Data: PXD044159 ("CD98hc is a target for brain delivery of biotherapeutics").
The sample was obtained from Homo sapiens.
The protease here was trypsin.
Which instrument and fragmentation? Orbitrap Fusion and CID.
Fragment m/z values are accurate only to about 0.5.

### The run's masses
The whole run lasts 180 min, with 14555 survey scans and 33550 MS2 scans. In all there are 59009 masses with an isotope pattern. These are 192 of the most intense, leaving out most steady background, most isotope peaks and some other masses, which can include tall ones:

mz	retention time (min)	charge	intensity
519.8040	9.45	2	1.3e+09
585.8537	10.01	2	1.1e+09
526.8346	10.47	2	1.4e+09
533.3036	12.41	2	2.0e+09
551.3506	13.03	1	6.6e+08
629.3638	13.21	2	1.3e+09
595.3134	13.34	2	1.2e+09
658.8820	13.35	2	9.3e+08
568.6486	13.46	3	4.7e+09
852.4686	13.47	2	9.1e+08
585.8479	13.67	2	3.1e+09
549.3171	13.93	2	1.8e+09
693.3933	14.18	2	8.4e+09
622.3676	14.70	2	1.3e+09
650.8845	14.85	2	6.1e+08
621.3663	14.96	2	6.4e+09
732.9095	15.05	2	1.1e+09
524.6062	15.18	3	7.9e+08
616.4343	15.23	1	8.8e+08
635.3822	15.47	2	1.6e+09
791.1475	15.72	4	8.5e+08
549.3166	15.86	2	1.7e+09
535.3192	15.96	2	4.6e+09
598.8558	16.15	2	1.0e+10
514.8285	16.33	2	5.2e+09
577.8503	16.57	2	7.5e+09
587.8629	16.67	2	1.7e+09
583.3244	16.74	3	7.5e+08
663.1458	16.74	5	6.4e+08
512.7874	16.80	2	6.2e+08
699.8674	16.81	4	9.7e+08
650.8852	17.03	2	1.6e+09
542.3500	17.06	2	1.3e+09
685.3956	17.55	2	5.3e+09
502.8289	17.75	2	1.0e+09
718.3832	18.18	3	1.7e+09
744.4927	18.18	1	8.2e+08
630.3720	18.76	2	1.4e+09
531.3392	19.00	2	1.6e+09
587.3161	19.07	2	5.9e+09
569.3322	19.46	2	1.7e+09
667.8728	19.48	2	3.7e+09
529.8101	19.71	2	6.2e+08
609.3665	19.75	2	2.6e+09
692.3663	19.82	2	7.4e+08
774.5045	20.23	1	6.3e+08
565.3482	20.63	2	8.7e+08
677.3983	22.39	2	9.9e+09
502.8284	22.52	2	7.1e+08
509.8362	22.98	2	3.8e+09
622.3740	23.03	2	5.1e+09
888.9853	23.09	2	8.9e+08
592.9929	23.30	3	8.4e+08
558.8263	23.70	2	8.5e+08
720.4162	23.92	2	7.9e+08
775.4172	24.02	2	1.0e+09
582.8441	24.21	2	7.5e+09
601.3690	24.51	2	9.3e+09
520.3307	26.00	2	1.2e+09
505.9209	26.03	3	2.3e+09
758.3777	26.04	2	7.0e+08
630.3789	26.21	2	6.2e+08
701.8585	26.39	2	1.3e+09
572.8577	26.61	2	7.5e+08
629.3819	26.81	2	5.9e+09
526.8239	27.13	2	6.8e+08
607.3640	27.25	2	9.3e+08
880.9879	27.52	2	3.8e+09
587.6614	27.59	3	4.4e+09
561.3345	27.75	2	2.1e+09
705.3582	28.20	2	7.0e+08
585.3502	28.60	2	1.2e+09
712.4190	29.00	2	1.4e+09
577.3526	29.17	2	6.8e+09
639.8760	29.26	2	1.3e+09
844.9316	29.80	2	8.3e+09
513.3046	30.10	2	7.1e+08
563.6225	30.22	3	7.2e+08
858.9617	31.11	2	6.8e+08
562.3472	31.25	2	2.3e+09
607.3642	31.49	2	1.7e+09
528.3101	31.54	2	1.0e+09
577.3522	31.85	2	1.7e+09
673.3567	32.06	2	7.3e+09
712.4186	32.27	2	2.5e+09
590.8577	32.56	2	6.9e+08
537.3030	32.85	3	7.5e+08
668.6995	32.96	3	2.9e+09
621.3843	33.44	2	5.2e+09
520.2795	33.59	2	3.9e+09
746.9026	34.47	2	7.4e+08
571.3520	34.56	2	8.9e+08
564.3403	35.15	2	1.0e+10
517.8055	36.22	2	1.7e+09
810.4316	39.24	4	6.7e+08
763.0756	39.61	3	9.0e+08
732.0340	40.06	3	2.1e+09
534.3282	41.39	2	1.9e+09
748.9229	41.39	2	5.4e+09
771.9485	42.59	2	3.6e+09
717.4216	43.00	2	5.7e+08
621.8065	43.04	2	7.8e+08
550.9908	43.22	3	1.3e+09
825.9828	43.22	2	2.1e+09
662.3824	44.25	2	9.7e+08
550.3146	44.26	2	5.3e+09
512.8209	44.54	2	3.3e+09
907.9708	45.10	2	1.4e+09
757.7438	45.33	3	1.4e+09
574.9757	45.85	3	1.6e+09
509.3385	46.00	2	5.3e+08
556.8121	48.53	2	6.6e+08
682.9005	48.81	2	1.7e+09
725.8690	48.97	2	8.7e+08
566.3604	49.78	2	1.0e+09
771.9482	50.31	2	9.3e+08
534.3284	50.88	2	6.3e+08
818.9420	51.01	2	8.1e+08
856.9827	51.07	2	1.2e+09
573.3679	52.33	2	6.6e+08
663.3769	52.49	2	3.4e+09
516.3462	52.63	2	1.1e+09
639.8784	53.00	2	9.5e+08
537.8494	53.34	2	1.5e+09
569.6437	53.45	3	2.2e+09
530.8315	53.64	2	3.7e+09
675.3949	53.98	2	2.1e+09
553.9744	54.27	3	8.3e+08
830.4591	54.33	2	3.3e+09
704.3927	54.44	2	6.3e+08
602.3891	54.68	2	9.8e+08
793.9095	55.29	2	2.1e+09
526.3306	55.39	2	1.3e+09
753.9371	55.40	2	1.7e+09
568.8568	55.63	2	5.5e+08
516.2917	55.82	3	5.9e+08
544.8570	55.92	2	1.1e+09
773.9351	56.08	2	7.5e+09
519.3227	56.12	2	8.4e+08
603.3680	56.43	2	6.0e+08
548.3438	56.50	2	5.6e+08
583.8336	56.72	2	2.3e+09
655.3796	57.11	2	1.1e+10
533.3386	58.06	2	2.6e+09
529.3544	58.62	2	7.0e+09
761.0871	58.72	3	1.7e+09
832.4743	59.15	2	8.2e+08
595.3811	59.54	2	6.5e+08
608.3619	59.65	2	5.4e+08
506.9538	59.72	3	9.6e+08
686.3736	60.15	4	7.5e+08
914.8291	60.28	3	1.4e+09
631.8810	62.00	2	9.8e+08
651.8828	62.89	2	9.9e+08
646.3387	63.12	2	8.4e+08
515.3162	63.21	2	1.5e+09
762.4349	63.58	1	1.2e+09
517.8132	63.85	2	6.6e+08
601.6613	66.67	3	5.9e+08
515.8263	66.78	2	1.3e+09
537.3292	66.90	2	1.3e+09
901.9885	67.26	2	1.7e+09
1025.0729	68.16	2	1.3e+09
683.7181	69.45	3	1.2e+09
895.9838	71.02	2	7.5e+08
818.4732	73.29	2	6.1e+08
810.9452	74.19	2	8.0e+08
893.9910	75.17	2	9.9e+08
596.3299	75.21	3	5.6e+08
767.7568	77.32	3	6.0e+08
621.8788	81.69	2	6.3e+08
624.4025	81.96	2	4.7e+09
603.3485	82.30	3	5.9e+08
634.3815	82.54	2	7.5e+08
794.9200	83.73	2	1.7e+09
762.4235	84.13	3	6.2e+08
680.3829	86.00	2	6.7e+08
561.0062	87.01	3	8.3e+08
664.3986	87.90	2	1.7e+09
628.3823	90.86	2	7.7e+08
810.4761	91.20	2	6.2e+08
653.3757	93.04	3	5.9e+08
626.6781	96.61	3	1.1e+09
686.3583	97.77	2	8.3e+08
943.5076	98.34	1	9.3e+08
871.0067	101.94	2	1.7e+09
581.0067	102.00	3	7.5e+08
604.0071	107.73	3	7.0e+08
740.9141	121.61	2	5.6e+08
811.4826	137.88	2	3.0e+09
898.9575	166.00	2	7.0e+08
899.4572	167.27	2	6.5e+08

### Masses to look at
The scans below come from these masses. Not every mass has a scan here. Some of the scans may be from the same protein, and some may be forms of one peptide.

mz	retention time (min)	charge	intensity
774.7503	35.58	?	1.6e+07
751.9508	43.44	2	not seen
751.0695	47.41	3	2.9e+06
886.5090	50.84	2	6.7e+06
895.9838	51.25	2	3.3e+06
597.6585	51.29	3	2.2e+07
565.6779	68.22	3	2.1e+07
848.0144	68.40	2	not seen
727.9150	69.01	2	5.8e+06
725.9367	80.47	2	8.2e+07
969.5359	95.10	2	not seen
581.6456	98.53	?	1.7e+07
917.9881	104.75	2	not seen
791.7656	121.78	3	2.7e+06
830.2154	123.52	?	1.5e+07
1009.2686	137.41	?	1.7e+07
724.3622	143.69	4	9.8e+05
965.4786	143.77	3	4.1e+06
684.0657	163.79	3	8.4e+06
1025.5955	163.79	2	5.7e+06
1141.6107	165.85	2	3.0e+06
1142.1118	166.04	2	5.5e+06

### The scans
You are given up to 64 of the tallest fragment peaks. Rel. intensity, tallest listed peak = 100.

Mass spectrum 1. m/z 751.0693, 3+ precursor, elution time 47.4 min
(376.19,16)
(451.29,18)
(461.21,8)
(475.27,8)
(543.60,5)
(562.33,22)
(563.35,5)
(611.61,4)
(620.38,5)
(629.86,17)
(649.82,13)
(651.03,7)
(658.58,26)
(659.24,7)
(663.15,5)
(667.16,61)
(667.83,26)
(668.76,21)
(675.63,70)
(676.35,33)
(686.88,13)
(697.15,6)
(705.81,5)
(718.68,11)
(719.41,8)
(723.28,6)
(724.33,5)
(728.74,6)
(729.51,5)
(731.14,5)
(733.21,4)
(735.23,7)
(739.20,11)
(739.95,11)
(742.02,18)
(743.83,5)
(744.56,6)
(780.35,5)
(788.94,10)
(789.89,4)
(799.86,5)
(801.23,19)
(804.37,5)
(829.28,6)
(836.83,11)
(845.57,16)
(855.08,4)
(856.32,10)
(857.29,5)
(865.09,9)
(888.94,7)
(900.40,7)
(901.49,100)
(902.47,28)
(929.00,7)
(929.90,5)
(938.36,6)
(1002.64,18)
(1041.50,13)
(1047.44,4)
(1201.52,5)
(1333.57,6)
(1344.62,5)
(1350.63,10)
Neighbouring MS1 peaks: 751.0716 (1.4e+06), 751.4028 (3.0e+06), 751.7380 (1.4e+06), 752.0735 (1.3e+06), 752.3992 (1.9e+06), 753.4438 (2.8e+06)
Matched peaks:
* 376.19 = y1 +K[TMT6plex]
* 475.27 = y2 +V
* 562.33 = y3 +S
* 804.37 = y5 +EI
* 901.49 = y6 +P
* 451.29 = y6++
* 629.86 = y7++ +K[TMT6plex]
* 686.88 = y8++ +N
* 743.83 = y9++ +N
* 801.23 = y10++ +N
* 865.09 = y11++ +Q
* 929.00 = y12++ +Q
* 1002.64 = y13++ +F
* 1350.63 = b9
* 788.94 = b11++ +PE
* 845.57 = b12++ +I
* 888.94 = b13++ +S
* 938.36 = b14++ +V
* 1333.57 = b9-NH3
* 667.16 = b9-H2O++ or b9-NH3++
* 675.63 = b9++ or y4
* 836.83 = b12-NH3++ or b12-H2O++
* 563.35 = y3 isotope
* 902.47 = y6 isotope
Putative peptide: SC[Carbamidomethyl]FQQNNNK[TMT6plex]PEISVK[TMT6plex]
Probability: 0.99
Protein: Utrophin (UTRN, P46939)

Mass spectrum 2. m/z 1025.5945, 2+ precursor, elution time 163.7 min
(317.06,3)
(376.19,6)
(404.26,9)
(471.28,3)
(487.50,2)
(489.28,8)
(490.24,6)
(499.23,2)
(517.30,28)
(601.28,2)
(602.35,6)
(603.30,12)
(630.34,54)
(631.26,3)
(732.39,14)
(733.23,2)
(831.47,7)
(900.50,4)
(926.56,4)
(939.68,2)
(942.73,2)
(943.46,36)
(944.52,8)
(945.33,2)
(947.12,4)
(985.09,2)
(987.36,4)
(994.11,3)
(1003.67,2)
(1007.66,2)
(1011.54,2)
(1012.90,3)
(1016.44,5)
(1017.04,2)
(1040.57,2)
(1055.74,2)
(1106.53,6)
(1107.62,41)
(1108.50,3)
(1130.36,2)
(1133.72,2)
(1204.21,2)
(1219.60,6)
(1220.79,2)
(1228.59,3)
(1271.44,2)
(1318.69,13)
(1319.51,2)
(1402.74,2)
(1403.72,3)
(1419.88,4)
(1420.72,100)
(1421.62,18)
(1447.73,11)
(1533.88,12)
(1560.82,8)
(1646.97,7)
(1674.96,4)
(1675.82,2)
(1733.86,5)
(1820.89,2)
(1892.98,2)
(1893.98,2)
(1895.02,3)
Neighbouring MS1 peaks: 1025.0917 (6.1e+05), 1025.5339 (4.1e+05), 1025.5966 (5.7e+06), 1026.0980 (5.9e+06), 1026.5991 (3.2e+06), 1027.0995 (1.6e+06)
Matched peaks:
* 490.24 = y2 +NK[TMT6plex]
* 603.30 = y3 +I
* 732.39 = y4 +E
* 831.47 = y5 +V
* 944.52 = y6 +L
* 1107.62 = y7 +Y
* 1420.72 = y10 +PTD
* 1533.88 = y11 +L
* 1646.97 = y12 +L
* 1733.86 = y13 +S
* 317.06 = b1 +[TMT6plex]-S
* 404.26 = b2 +S
* 517.30 = b3 +L
* 630.34 = b4 +L
* 943.46 = b7 +PTD
* 1106.53 = b8 +Y
* 1219.60 = b9 +L
* 1318.69 = b10 +V
* 1447.73 = b11 +E
* 1560.82 = b12 +I
* 1674.96 = b13 +N
* 926.56 = y6-H2O
* 1402.74 = y10-H2O
* 1403.72 = y10-NH3
* 499.23 = b3-H2O
* 489.28 = a3
* 602.35 = a4
* 1016.44 = precursor-H2O++
* 631.26 = b4 isotope
* 733.23 = y4 isotope
* 945.33 = y6 isotope
* 1108.50 = y7 isotope
* 1220.79 = b9 isotope
* 1319.51 = b10 isotope
* 1421.62 = y10 isotope
* 1675.82 = b13 isotope
Putative peptide: [TMT6plex]-SSLLPTDYLVEINK[TMT6plex]
Probability: 0.99
Protein: Utrophin (UTRN, P46939)

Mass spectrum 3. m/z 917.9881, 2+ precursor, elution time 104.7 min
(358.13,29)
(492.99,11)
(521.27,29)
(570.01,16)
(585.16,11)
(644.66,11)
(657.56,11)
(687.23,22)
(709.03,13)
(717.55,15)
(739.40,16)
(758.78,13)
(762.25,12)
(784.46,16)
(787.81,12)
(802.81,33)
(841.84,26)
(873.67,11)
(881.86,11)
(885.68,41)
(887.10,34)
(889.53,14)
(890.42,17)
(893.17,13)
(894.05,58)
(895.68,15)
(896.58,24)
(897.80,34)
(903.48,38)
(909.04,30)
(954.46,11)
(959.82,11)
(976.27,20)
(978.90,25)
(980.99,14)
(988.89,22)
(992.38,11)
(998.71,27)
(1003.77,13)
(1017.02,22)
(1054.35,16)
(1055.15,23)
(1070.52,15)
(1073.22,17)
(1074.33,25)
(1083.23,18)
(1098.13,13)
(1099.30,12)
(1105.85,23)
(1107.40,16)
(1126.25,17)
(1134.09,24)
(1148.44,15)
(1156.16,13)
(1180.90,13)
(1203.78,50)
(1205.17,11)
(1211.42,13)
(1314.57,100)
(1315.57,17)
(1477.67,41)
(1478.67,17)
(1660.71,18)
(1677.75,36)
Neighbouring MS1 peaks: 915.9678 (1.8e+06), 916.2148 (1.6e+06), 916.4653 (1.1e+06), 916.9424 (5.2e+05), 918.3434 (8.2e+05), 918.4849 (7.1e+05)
Matched peaks:
* 687.23 = y6
* 1314.57 = y12
* 1477.67 = y13 +Y
* 739.40 = y13++
* 358.13 = b1 +[TMT6plex]-Q
* 521.27 = b2 +Y
* 762.25 = b5 +PGS
* 1148.44 = b8 +WAE
* 1660.71 = b13
* 909.04 = precursor-H2O++
* 1315.57 = y12 isotope
* 1478.67 = y13 isotope
Putative peptide: [TMT6plex]-QYPGSWAEGTLQLR
Probability: 0.95
Protein: Synaptotagmin-like protein 4 (SYTL4, Q96C24)

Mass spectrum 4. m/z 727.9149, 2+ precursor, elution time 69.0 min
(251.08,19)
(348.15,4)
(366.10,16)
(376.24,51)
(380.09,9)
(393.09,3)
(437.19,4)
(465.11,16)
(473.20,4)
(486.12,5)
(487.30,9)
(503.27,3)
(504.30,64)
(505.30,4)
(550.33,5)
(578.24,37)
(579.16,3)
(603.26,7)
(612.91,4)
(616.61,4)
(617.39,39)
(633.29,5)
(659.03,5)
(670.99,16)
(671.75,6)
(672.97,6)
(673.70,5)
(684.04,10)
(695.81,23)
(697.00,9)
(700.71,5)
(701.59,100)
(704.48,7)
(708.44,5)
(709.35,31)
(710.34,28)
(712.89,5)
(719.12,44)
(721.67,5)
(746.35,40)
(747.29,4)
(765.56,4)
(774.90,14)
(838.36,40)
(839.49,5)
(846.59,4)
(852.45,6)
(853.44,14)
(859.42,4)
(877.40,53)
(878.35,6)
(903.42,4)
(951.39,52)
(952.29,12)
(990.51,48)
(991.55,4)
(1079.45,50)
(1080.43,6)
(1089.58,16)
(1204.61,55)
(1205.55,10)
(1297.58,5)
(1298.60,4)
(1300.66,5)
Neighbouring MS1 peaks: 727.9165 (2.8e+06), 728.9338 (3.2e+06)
Matched peaks:
* 376.24 = y1 +K[TMT6plex]
* 504.30 = y2 +Q
* 617.39 = y3 +L
* 746.35 = y4 +E
* 877.40 = y5 +M
* 990.51 = y6 +L
* 1089.58 = y7 +V
* 1204.61 = y8 +D
* 251.08 = b2 +LH
* 366.10 = b3 +D
* 465.11 = b4 +V
* 578.24 = b5 +L
* 709.35 = b6 +M
* 838.36 = b7 +E
* 951.39 = b8 +L
* 1079.45 = b9 +Q
* 859.42 = y5-H2O
* 348.15 = b3-H2O
* 437.19 = a4
* 550.33 = a5
* 719.12 = precursor-H2O++
* 505.30 = y2 isotope
* 579.16 = b5 isotope
* 747.29 = y4 isotope
* 839.49 = b7 isotope
* 878.35 = y5 isotope
* 952.29 = b8 isotope
* 991.55 = y6 isotope
* 1080.43 = b9 isotope
* 1205.55 = y8 isotope
Putative peptide: LHDVLMELQK[TMT6plex]
Probability: 0.99
Protein: Utrophin (UTRN, P46939)

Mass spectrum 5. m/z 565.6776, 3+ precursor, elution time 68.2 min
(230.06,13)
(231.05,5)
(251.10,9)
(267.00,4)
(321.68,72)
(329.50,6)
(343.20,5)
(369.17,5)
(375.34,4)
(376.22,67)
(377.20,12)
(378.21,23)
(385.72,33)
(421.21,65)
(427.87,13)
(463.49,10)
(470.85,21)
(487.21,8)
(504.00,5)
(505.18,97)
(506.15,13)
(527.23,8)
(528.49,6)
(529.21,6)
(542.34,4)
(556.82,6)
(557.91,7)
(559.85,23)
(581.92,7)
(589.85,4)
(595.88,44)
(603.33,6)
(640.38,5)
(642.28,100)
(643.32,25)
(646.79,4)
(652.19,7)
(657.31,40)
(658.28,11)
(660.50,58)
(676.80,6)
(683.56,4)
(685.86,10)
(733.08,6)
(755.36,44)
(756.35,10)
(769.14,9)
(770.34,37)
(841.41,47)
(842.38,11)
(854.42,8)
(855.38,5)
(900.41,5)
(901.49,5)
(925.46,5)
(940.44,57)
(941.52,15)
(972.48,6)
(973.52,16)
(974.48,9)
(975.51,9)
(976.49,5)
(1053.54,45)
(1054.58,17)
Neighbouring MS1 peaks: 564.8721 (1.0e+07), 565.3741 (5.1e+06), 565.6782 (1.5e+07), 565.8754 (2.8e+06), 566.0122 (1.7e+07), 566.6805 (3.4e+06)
Matched peaks:
* 376.22 = y1 +K[TMT6plex]
* 505.18 = y2 +E
* 642.28 = y3 +H
* 321.68 = y3++
* 755.36 = y4 +I
* 378.21 = y4++
* 854.42 = y5 +V
* 427.87 = y5++
* 925.46 = y6 +A
* 463.49 = y6++
* 676.80 = y10++
* 343.20 = b1 +[TMT6plex]-L
* 529.21 = b3 +GE
* 657.31 = b4 +Q
* 770.34 = b5 +I
* 385.72 = b5++
* 841.41 = b6 +A
* 421.21 = b6++
* 940.44 = b7 +V
* 470.85 = b7++
* 1053.54 = b8 +I
* 527.23 = b8++
* 595.88 = b9++ +H
* 660.50 = b10++ +E
* 487.21 = y2-H2O
* 559.85 = precursor-H2O+++
* 377.20 = y1 isotope
* 506.15 = y2 isotope
* 643.32 = y3 isotope
* 658.28 = b4 isotope
* 756.35 = y4 isotope
* 842.38 = b6 isotope
* 855.38 = y5 isotope
* 941.52 = b7 isotope
* 1054.58 = b8 isotope
Putative peptide: [TMT6plex]-LGEQIAVIHEK[TMT6plex]
Probability: 0.99
Protein: Utrophin (UTRN, P46939)

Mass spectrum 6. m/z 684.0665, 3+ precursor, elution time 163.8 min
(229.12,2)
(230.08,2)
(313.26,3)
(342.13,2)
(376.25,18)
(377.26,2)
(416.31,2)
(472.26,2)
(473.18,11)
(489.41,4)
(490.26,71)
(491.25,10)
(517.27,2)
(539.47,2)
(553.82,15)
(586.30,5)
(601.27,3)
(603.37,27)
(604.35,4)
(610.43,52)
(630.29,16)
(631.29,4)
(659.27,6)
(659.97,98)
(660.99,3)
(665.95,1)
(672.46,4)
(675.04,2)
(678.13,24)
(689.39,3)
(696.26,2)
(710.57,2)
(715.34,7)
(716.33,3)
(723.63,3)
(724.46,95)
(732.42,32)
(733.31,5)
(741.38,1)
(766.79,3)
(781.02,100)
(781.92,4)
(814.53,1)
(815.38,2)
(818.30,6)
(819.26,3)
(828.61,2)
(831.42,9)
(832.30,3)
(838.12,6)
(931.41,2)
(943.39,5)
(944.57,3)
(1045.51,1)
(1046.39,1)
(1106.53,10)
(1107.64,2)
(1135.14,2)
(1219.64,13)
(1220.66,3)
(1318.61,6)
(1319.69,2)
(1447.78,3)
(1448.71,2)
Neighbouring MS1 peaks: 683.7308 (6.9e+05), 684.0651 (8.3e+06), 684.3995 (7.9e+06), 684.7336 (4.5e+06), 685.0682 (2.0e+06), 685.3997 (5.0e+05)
The same neutral mass as scan 2, at another charge and at about the same time. The peaks in common include scan 2's b9, b10, b11, y2, y3, y4, y5 and y7.
Matched peaks:
* 376.25 = y1 +K[TMT6plex]
* 490.26 = y2 +N
* 603.37 = y3 +I
* 732.42 = y4 +E
* 831.42 = y5 +V
* 1107.64 = y7 +YL
* 517.27 = b3 +[TMT6plex]-SSL
* 630.29 = b4 +L
* 943.39 = b7 +PTD
* 1106.53 = b8 +Y
* 553.82 = b8++
* 1219.64 = b9 +L
* 610.43 = b9++
* 1318.61 = b10 +V
* 659.97 = b10++
* 1447.78 = b11 +E
* 724.46 = b11++
* 781.02 = b12++ +I
* 838.12 = b13++ +N
* 586.30 = y3-NH3
* 601.27 = b9-H2O++
* 489.41 = a3
* 473.18 = y2-NH3 or y6++
* 678.13 = precursor-H2O+++
* 377.26 = y1 isotope
* 491.25 = y2 isotope
* 604.35 = y3 isotope
* 631.29 = b4 isotope
* 733.31 = y4 isotope
* 832.30 = y5 isotope
* 1220.66 = b9 isotope
* 1319.69 = b10 isotope
* 1448.71 = b11 isotope
Putative peptide: [TMT6plex]-SSLLPTDYLVEINK[TMT6plex]
Probability: 0.99
Protein: Utrophin (UTRN, P46939)

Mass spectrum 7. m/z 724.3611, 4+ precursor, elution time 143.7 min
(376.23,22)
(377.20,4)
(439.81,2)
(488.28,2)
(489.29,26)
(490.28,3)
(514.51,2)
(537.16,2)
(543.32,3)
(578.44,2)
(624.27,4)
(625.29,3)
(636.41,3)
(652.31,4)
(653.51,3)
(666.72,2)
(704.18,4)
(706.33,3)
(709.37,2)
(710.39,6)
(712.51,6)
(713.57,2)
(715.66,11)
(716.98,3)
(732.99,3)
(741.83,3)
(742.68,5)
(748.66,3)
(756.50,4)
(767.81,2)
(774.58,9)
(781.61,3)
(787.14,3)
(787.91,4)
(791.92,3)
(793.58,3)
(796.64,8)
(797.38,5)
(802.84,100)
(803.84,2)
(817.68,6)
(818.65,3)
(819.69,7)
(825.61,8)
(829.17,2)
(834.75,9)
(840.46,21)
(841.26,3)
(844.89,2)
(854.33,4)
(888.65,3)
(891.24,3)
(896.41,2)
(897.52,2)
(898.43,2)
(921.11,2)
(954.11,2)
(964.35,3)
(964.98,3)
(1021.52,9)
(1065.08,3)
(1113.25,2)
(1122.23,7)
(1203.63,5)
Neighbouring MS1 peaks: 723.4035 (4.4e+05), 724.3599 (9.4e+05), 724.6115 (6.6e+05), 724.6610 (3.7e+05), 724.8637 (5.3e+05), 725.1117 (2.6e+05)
Matched peaks:
* 376.23 = y1 +K[TMT6plex]
* 489.29 = y2 +L
* 652.31 = y3 +Y
* 840.46 = y19+++
* 964.35 = b14++
* 1021.52 = b15++ +N
* 1065.08 = b16++ +S
* 1203.63 = b18++ +NY
* 802.84 = b18+++
* 490.28 = y2 isotope
Putative peptide: [TMT6plex]-FTPPLEDSC[Carbamidomethyl]FHYGFNSNYLK[TMT6plex]
Probability: 0.99
Protein: Epoxide hydrolase 1 (EPHX1, P07099)

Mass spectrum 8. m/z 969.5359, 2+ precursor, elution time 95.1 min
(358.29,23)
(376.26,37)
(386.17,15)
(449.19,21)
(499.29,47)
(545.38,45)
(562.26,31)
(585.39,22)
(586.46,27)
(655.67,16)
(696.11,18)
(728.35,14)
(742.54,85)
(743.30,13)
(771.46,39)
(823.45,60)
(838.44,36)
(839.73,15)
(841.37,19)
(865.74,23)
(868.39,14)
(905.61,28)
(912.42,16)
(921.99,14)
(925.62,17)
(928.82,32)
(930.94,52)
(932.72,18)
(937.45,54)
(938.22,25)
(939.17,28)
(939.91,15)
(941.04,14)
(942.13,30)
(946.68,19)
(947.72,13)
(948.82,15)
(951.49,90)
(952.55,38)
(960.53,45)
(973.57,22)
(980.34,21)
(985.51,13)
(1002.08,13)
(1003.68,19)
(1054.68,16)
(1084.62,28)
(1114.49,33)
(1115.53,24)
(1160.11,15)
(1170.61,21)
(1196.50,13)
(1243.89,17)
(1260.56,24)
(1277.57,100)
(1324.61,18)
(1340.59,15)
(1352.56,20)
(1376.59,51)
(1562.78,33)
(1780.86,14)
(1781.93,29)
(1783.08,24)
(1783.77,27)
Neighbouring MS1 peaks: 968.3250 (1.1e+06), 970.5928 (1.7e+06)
Matched peaks:
* 376.26 = y1 +K[TMT6plex]
* 586.46 = y3 +PL
* 742.54 = y4 +R
* 985.51 = y6 +QD
* 1114.49 = y7 +E
* 1277.57 = y8 +Y
* 1376.59 = y9 +V
* 838.44 = y11++ +WL
* 449.19 = b3 +YVW
* 562.26 = b4 +L
* 1196.50 = b9
* 1352.56 = b10 +R
* 1562.78 = b12 +PL
* 358.29 = y1-H2O
* 1260.56 = y8-NH3
* 1324.61 = a10
* 960.53 = precursor-H2O++
* 1115.53 = y7 isotope
Putative peptide: YVWLVYEQDRPLK[TMT6plex]
Probability: 0.99
Protein: Phosphatidylethanolamine-binding protein 1 (PEBP1, P30086)

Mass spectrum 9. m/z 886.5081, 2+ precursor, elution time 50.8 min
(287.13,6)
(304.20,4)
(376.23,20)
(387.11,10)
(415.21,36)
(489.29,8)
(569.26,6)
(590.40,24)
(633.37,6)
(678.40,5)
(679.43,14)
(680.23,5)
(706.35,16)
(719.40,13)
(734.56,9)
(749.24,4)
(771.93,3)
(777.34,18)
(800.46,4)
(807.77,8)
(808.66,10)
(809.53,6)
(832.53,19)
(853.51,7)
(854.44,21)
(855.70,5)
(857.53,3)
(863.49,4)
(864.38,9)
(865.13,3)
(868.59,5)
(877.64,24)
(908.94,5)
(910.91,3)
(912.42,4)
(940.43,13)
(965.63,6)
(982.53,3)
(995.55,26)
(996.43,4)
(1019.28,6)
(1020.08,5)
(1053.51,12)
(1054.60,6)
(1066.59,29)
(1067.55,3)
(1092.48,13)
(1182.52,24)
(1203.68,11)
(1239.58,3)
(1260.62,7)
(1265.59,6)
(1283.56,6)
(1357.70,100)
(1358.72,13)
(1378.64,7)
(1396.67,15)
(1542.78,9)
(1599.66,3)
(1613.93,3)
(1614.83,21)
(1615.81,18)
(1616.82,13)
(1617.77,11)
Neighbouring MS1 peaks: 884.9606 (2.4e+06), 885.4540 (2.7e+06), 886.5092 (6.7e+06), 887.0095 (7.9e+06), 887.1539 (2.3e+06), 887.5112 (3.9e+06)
Matched peaks:
* 376.23 = y1 +K[TMT6plex]
* 489.29 = y2 +L
* 590.40 = y3 +T
* 719.40 = y4 +E
* 832.53 = y5 +L
* 995.55 = y6 +Y
* 1066.59 = y7 +A
* 1203.68 = y8 +H
* 1260.62 = y9 +G
* 1357.70 = y10 +P
* 679.43 = y10++
* 287.13 = b1 +[TMT6plex]-G
* 415.21 = b2 +Q
* 569.26 = b4 +PG
* 706.35 = b5 +H
* 777.34 = b6 +A
* 940.43 = b7 +Y
* 1053.51 = b8 +L
* 1182.52 = b9 +E
* 1283.56 = b10 +T
* 1396.67 = b11 +L
* 734.56 = y11-H2O++
* 1265.59 = b10-H2O
* 1378.64 = b11-H2O
* 387.11 = a2
* 678.40 = a5
* 912.42 = a7
* 877.64 = precursor-H2O++
* 996.43 = y6 isotope
* 1054.60 = b8 isotope
* 1067.55 = y7 isotope
* 1358.72 = y10 isotope
Putative peptide: [TMT6plex]-GQPGHAYLETLK[TMT6plex]
Probability: 0.99
Protein: Utrophin (UTRN, P46939)

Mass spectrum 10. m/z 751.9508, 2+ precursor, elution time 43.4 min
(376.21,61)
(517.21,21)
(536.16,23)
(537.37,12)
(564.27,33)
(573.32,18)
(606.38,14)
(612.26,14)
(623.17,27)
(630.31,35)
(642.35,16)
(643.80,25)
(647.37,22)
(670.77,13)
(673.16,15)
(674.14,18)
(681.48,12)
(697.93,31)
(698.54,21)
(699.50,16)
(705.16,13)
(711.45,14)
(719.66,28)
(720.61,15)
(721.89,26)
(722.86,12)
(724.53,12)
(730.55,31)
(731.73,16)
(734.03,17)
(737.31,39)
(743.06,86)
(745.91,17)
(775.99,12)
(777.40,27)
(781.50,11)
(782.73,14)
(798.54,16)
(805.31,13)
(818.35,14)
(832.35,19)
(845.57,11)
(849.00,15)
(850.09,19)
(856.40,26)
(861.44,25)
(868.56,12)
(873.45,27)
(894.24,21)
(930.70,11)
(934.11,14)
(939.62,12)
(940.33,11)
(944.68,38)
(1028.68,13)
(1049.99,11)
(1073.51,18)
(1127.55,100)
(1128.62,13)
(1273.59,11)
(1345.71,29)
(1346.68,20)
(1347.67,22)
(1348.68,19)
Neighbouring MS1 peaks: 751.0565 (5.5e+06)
Matched peaks:
* 376.21 = y1 +K[TMT6plex]
* 647.37 = y3 +RD
* 873.45 = y5 +PE
* 1073.51 = y7 +SL
* 517.21 = b3 +[TMT6plex]-SLS
* 630.31 = b4 +L
* 856.40 = b6 +PE
* 1127.55 = b8 +RD
* 564.27 = b8++
* 612.26 = b4-H2O
* 743.06 = precursor-H2O++
* 1128.62 = b8 isotope
Putative peptide: [TMT6plex]-SLSLPERDK[TMT6plex]
Probability: 0.99
Protein: Utrophin (UTRN, P46939)

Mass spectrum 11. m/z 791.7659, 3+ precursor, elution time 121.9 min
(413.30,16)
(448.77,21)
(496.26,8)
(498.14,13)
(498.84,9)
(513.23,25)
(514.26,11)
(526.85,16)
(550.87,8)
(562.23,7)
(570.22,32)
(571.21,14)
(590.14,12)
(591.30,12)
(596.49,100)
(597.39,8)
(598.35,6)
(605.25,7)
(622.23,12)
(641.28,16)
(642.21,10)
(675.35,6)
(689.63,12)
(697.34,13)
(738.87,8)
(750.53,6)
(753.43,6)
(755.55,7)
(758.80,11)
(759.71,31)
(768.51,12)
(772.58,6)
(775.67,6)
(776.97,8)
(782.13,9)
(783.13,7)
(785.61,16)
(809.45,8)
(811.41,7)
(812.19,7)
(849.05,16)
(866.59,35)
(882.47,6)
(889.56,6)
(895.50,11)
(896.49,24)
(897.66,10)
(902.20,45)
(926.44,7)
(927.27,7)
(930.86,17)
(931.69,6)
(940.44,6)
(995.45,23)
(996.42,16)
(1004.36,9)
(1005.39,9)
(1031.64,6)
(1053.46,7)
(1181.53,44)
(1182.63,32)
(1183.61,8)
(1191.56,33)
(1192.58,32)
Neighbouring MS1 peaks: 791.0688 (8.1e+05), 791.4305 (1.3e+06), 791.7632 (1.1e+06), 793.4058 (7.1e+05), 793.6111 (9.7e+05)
Matched peaks:
* 413.30 = y3 +THR
* 809.45 = y7
* 866.59 = y8 +G
* 995.45 = y9 +E
* 1181.53 = y11 +GE
* 641.28 = y12++ +V
* 738.87 = y14++ +VP
* 896.49 = b5
* 448.77 = b5++
* 1191.56 = b8 +VPV
* 596.49 = b8++
* 498.14 = y9++ or b6++
* 689.63 = b10++ or y13++
* 785.61 = precursor-H2O+++
* 897.66 = b5 isotope
* 996.42 = y9 isotope
* 1182.63 = y11 isotope
Putative peptide: [TMT6plex]-HRLFLVPVGEEGNANPTHR isolated at M+1
Probability: 0.99
Protein: Atos homolog protein B (ATOSB, Q7L5A3)

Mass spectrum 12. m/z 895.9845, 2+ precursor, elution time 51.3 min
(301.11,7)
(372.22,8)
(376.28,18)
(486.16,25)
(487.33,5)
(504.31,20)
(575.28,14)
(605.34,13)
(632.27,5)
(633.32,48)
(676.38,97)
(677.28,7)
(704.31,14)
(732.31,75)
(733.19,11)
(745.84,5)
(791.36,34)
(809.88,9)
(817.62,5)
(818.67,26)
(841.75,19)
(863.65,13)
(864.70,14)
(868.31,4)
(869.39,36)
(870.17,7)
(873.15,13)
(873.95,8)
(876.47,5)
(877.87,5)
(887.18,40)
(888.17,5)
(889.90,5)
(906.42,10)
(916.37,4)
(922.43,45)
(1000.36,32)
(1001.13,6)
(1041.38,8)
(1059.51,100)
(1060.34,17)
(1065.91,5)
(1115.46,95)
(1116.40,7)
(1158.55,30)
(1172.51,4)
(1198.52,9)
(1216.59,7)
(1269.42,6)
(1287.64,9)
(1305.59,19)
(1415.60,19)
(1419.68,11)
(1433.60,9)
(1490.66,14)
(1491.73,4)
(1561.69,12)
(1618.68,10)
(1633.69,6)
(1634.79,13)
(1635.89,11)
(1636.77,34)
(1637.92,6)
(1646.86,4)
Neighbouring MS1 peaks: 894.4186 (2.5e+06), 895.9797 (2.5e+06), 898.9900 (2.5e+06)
Matched peaks:
* 376.28 = y1 +K[TMT6plex]
* 504.31 = y2 +Q
* 575.28 = y3 +A
* 676.38 = y4 +T
* 791.36 = y5 +D
* 922.43 = y6 +M
* 1059.51 = y7 +H
* 1158.55 = y8 +V
* 1305.59 = y9 +F
* 1419.68 = y10 +N
* 1490.66 = y11 +A
* 745.84 = y11++
* 301.11 = b1 +[TMT6plex]-A
* 372.22 = b2 +A
* 486.16 = b3 +N
* 633.32 = b4 +F
* 732.31 = b5 +V
* 869.39 = b6 +H
* 1000.36 = b7 +M
* 1115.46 = b8 +D
* 1216.59 = b9 +T
* 1287.64 = b10 +A
* 1415.60 = b11 +Q
* 1041.38 = y7-H2O
* 1198.52 = b9-H2O
* 1269.42 = b10-H2O
* 605.34 = a4
* 704.31 = a5
* 887.18 = precursor-H2O++
* 487.33 = b3 isotope
* 677.28 = y4 isotope
* 733.19 = b5 isotope
* 1060.34 = y7 isotope
* 1116.40 = b8 isotope
* 1491.73 = y11 isotope
Putative peptide: [TMT6plex]-AANFVHMDTAQK[TMT6plex]
Probability: 0.99
Protein: Calcium/calmodulin-dependent protein kinase type IV (CAMK4, Q16566)

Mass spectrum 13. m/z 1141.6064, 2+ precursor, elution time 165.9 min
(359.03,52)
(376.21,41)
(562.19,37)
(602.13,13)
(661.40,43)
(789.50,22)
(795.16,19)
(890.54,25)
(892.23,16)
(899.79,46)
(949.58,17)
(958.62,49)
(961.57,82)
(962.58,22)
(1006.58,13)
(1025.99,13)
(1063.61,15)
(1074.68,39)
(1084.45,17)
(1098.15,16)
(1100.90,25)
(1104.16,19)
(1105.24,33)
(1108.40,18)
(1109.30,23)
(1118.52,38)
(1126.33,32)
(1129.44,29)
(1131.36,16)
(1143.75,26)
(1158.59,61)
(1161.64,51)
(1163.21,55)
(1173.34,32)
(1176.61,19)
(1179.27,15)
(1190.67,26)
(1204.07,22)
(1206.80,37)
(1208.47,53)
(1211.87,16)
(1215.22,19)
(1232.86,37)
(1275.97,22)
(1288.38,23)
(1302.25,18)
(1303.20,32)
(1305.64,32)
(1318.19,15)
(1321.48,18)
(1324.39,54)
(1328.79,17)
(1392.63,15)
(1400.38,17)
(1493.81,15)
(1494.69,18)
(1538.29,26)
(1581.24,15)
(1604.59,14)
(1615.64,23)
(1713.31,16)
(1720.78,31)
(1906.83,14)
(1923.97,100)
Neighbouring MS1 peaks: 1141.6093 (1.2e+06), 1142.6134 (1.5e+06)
Matched peaks:
* 376.21 = y1 +K[TMT6plex]
* 562.19 = y2 +W
* 661.40 = y3 +V
* 789.50 = y4 +Q
* 890.54 = y5 +T
* 961.57 = y6 +A
* 1074.68 = y7 +I
* 1161.64 = y8 +S
* 1324.39 = y9 +Y
* 1923.97 = y14
* 359.03 = b1 +[TMT6plex]-E
* 958.62 = b6
* 1208.47 = b8 +YS
* 1321.48 = b9 +I
* 1392.63 = b10 +A
* 1493.81 = b11 +T
* 1720.78 = b13 +QV
* 1906.83 = b14 +W
* 1604.59 = b12-NH3
* 962.58 = y6 isotope
Putative peptide: [TMT6plex]-EPLMEEYSIATQVWK[TMT6plex]
Probability: 0.99
Protein: AMP deaminase 2 (AMPD2, Q01433)

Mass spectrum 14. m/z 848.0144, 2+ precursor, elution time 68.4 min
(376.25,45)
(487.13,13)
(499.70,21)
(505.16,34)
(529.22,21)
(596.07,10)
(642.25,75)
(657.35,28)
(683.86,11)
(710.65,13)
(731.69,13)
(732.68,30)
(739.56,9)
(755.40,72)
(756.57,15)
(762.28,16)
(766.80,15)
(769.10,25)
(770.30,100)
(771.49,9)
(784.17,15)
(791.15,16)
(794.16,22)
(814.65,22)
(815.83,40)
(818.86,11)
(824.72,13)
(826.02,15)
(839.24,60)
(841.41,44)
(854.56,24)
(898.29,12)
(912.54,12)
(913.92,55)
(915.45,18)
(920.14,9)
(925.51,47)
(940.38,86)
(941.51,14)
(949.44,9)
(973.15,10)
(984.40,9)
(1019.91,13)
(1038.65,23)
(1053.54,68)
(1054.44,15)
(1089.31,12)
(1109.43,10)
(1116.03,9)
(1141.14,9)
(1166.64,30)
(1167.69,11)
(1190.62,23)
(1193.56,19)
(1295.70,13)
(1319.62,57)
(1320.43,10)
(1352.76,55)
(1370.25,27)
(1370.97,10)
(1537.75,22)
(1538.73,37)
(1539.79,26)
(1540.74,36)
The same neutral mass as scan 5, at another charge and at about the same time. Shared peaks include that scan's b7, b8, y1, y2, y3, y4, y5 and y6.
Matched peaks:
* 376.25 = y1 +K[TMT6plex]
* 505.16 = y2 +E
* 642.25 = y3 +H
* 755.40 = y4 +I
* 854.56 = y5 +V
* 925.51 = y6 +A
* 1038.65 = y7 +I
* 1166.64 = y8 +Q
* 1295.70 = y9 +E
* 1352.76 = y10 +G
* 529.22 = b3 +[TMT6plex]-LGE
* 657.35 = b4 +Q
* 770.30 = b5 +I
* 841.41 = b6 +A
* 940.38 = b7 +V
* 1053.54 = b8 +I
* 1190.62 = b9 +H
* 1319.62 = b10 +E
* 839.24 = precursor-H2O++
* 756.57 = y4 isotope
* 771.49 = b5 isotope
* 941.51 = b7 isotope
* 1054.44 = b8 isotope
* 1167.69 = y8 isotope
* 1320.43 = b10 isotope
Putative peptide: [TMT6plex]-LGEQIAVIHEK[TMT6plex]
Probability: 0.99
Protein: Utrophin (UTRN, P46939)

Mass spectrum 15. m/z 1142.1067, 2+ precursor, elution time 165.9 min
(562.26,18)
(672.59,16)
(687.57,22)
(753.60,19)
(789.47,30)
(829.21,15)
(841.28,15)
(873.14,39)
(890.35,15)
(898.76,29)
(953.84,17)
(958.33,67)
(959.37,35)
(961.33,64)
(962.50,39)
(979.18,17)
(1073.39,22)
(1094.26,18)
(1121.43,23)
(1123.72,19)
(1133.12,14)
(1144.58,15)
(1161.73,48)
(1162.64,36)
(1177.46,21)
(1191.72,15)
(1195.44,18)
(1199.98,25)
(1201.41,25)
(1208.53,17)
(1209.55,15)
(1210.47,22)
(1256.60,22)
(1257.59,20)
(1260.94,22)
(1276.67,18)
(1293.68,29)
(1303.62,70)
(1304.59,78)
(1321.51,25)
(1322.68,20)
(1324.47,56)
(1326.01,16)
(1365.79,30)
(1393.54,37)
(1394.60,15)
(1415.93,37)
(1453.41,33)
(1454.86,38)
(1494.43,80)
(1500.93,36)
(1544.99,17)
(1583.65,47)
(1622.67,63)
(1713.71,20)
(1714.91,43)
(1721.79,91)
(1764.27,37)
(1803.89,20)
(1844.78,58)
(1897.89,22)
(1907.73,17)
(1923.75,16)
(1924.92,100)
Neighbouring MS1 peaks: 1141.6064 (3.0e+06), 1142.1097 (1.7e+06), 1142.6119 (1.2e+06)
Matched peaks: none
Putative peptide: no peptide assigned

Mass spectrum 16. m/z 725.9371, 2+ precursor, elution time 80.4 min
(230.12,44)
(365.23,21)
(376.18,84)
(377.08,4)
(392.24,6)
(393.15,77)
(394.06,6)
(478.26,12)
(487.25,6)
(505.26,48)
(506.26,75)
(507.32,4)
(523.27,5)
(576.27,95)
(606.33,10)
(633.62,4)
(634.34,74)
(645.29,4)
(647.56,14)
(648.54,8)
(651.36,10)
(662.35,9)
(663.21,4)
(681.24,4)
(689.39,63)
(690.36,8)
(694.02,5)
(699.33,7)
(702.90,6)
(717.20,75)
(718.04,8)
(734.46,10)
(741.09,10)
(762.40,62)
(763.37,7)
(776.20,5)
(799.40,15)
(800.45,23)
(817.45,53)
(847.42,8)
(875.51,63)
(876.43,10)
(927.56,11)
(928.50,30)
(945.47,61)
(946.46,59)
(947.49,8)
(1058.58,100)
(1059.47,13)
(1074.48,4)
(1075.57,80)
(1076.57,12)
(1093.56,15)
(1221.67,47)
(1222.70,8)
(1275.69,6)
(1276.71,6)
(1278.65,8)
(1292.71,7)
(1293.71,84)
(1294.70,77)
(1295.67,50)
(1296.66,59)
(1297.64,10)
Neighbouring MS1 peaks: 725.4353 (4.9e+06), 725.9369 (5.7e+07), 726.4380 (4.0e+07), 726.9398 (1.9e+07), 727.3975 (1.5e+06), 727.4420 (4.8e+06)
Matched peaks:
* 376.18 = y1 +K[TMT6plex]
* 505.26 = y2 +E
* 576.27 = y3 +A
* 689.39 = y4 +L
* 817.45 = y5 +Q
* 945.47 = y6 +Q
* 1058.58 = y7 +L
* 393.15 = b1 +[TMT6plex]-Y
* 506.26 = b2 +L
* 634.34 = b3 +Q
* 762.40 = b4 +Q
* 875.51 = b5 +L
* 1075.57 = b7 +AE
* 487.25 = y2-H2O
* 799.40 = y5-H2O
* 800.45 = y5-NH3
* 927.56 = y6-H2O
* 365.23 = a1
* 478.26 = a2
* 606.33 = a3
* 847.42 = a5
* 928.50 = b6-H2O or y6-NH3
* 717.20 = precursor-H2O++
* 377.08 = y1 isotope
* 394.06 = b1 isotope
* 507.32 = b2 isotope
* 690.36 = y4 isotope
* 763.37 = b4 isotope
* 876.43 = b5 isotope
* 1059.47 = y7 isotope
* 1076.57 = b7 isotope
Putative peptide: [TMT6plex]-YLQQLAEK[TMT6plex]
Probability: 0.99
Protein: AMP deaminase 2 (AMPD2, Q01433)

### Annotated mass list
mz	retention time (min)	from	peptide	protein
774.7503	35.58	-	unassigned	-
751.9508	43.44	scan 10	[TMT6plex]-SLSLPERDK[TMT6plex]	UTRN
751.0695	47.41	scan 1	SC[Carbamidomethyl]FQQNNNK[TMT6plex]PEISVK[TMT6plex]	UTRN
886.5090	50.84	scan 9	[TMT6plex]-GQPGHAYLETLK[TMT6plex]	UTRN
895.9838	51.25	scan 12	[TMT6plex]-AANFVHMDTAQK[TMT6plex]	CAMK4
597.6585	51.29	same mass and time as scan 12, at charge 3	[TMT6plex]-AANFVHMDTAQK[TMT6plex]	CAMK4
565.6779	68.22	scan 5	[TMT6plex]-LGEQIAVIHEK[TMT6plex]	UTRN
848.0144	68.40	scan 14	[TMT6plex]-LGEQIAVIHEK[TMT6plex]	UTRN
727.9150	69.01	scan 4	LHDVLMELQK[TMT6plex]	UTRN
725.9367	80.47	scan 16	[TMT6plex]-YLQQLAEK[TMT6plex]	AMPD2
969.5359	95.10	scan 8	YVWLVYEQDRPLK[TMT6plex]	PEBP1
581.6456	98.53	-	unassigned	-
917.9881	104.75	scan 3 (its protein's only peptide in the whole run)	[TMT6plex]-QYPGSWAEGTLQLR	SYTL4 (rests on one peptide)
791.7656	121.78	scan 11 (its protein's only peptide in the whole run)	[TMT6plex]-HRLFLVPVGEEGNANPTHR isolated at M+1	ATOSB (rests on one peptide)
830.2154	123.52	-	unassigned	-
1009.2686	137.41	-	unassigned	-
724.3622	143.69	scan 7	[TMT6plex]-FTPPLEDSC[Carbamidomethyl]FHYGFNSNYLK[TMT6plex]	EPHX1
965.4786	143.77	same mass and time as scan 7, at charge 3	[TMT6plex]-FTPPLEDSC[Carbamidomethyl]FHYGFNSNYLK[TMT6plex]	EPHX1
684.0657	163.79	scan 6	[TMT6plex]-SSLLPTDYLVEINK[TMT6plex]	UTRN
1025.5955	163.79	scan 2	[TMT6plex]-SSLLPTDYLVEINK[TMT6plex]	UTRN
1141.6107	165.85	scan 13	[TMT6plex]-EPLMEEYSIATQVWK[TMT6plex]	AMPD2
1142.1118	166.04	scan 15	unassigned	-

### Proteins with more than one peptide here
- Scans 1, 2, 4, 5, 6, 9, 10 and 14: 6 peptides of Utrophin (UTRN, P46939). These scans cover residues 415-424, 906-917, 1865-1878, 1920-1930, 2151-2159 and 3022-3036 of its 3433 residues.
- Scans 13 and 16: 2 peptides of AMP deaminase 2 (AMPD2, Q01433). These scans cover residues 215-222 and 720-734 of its 825 residues.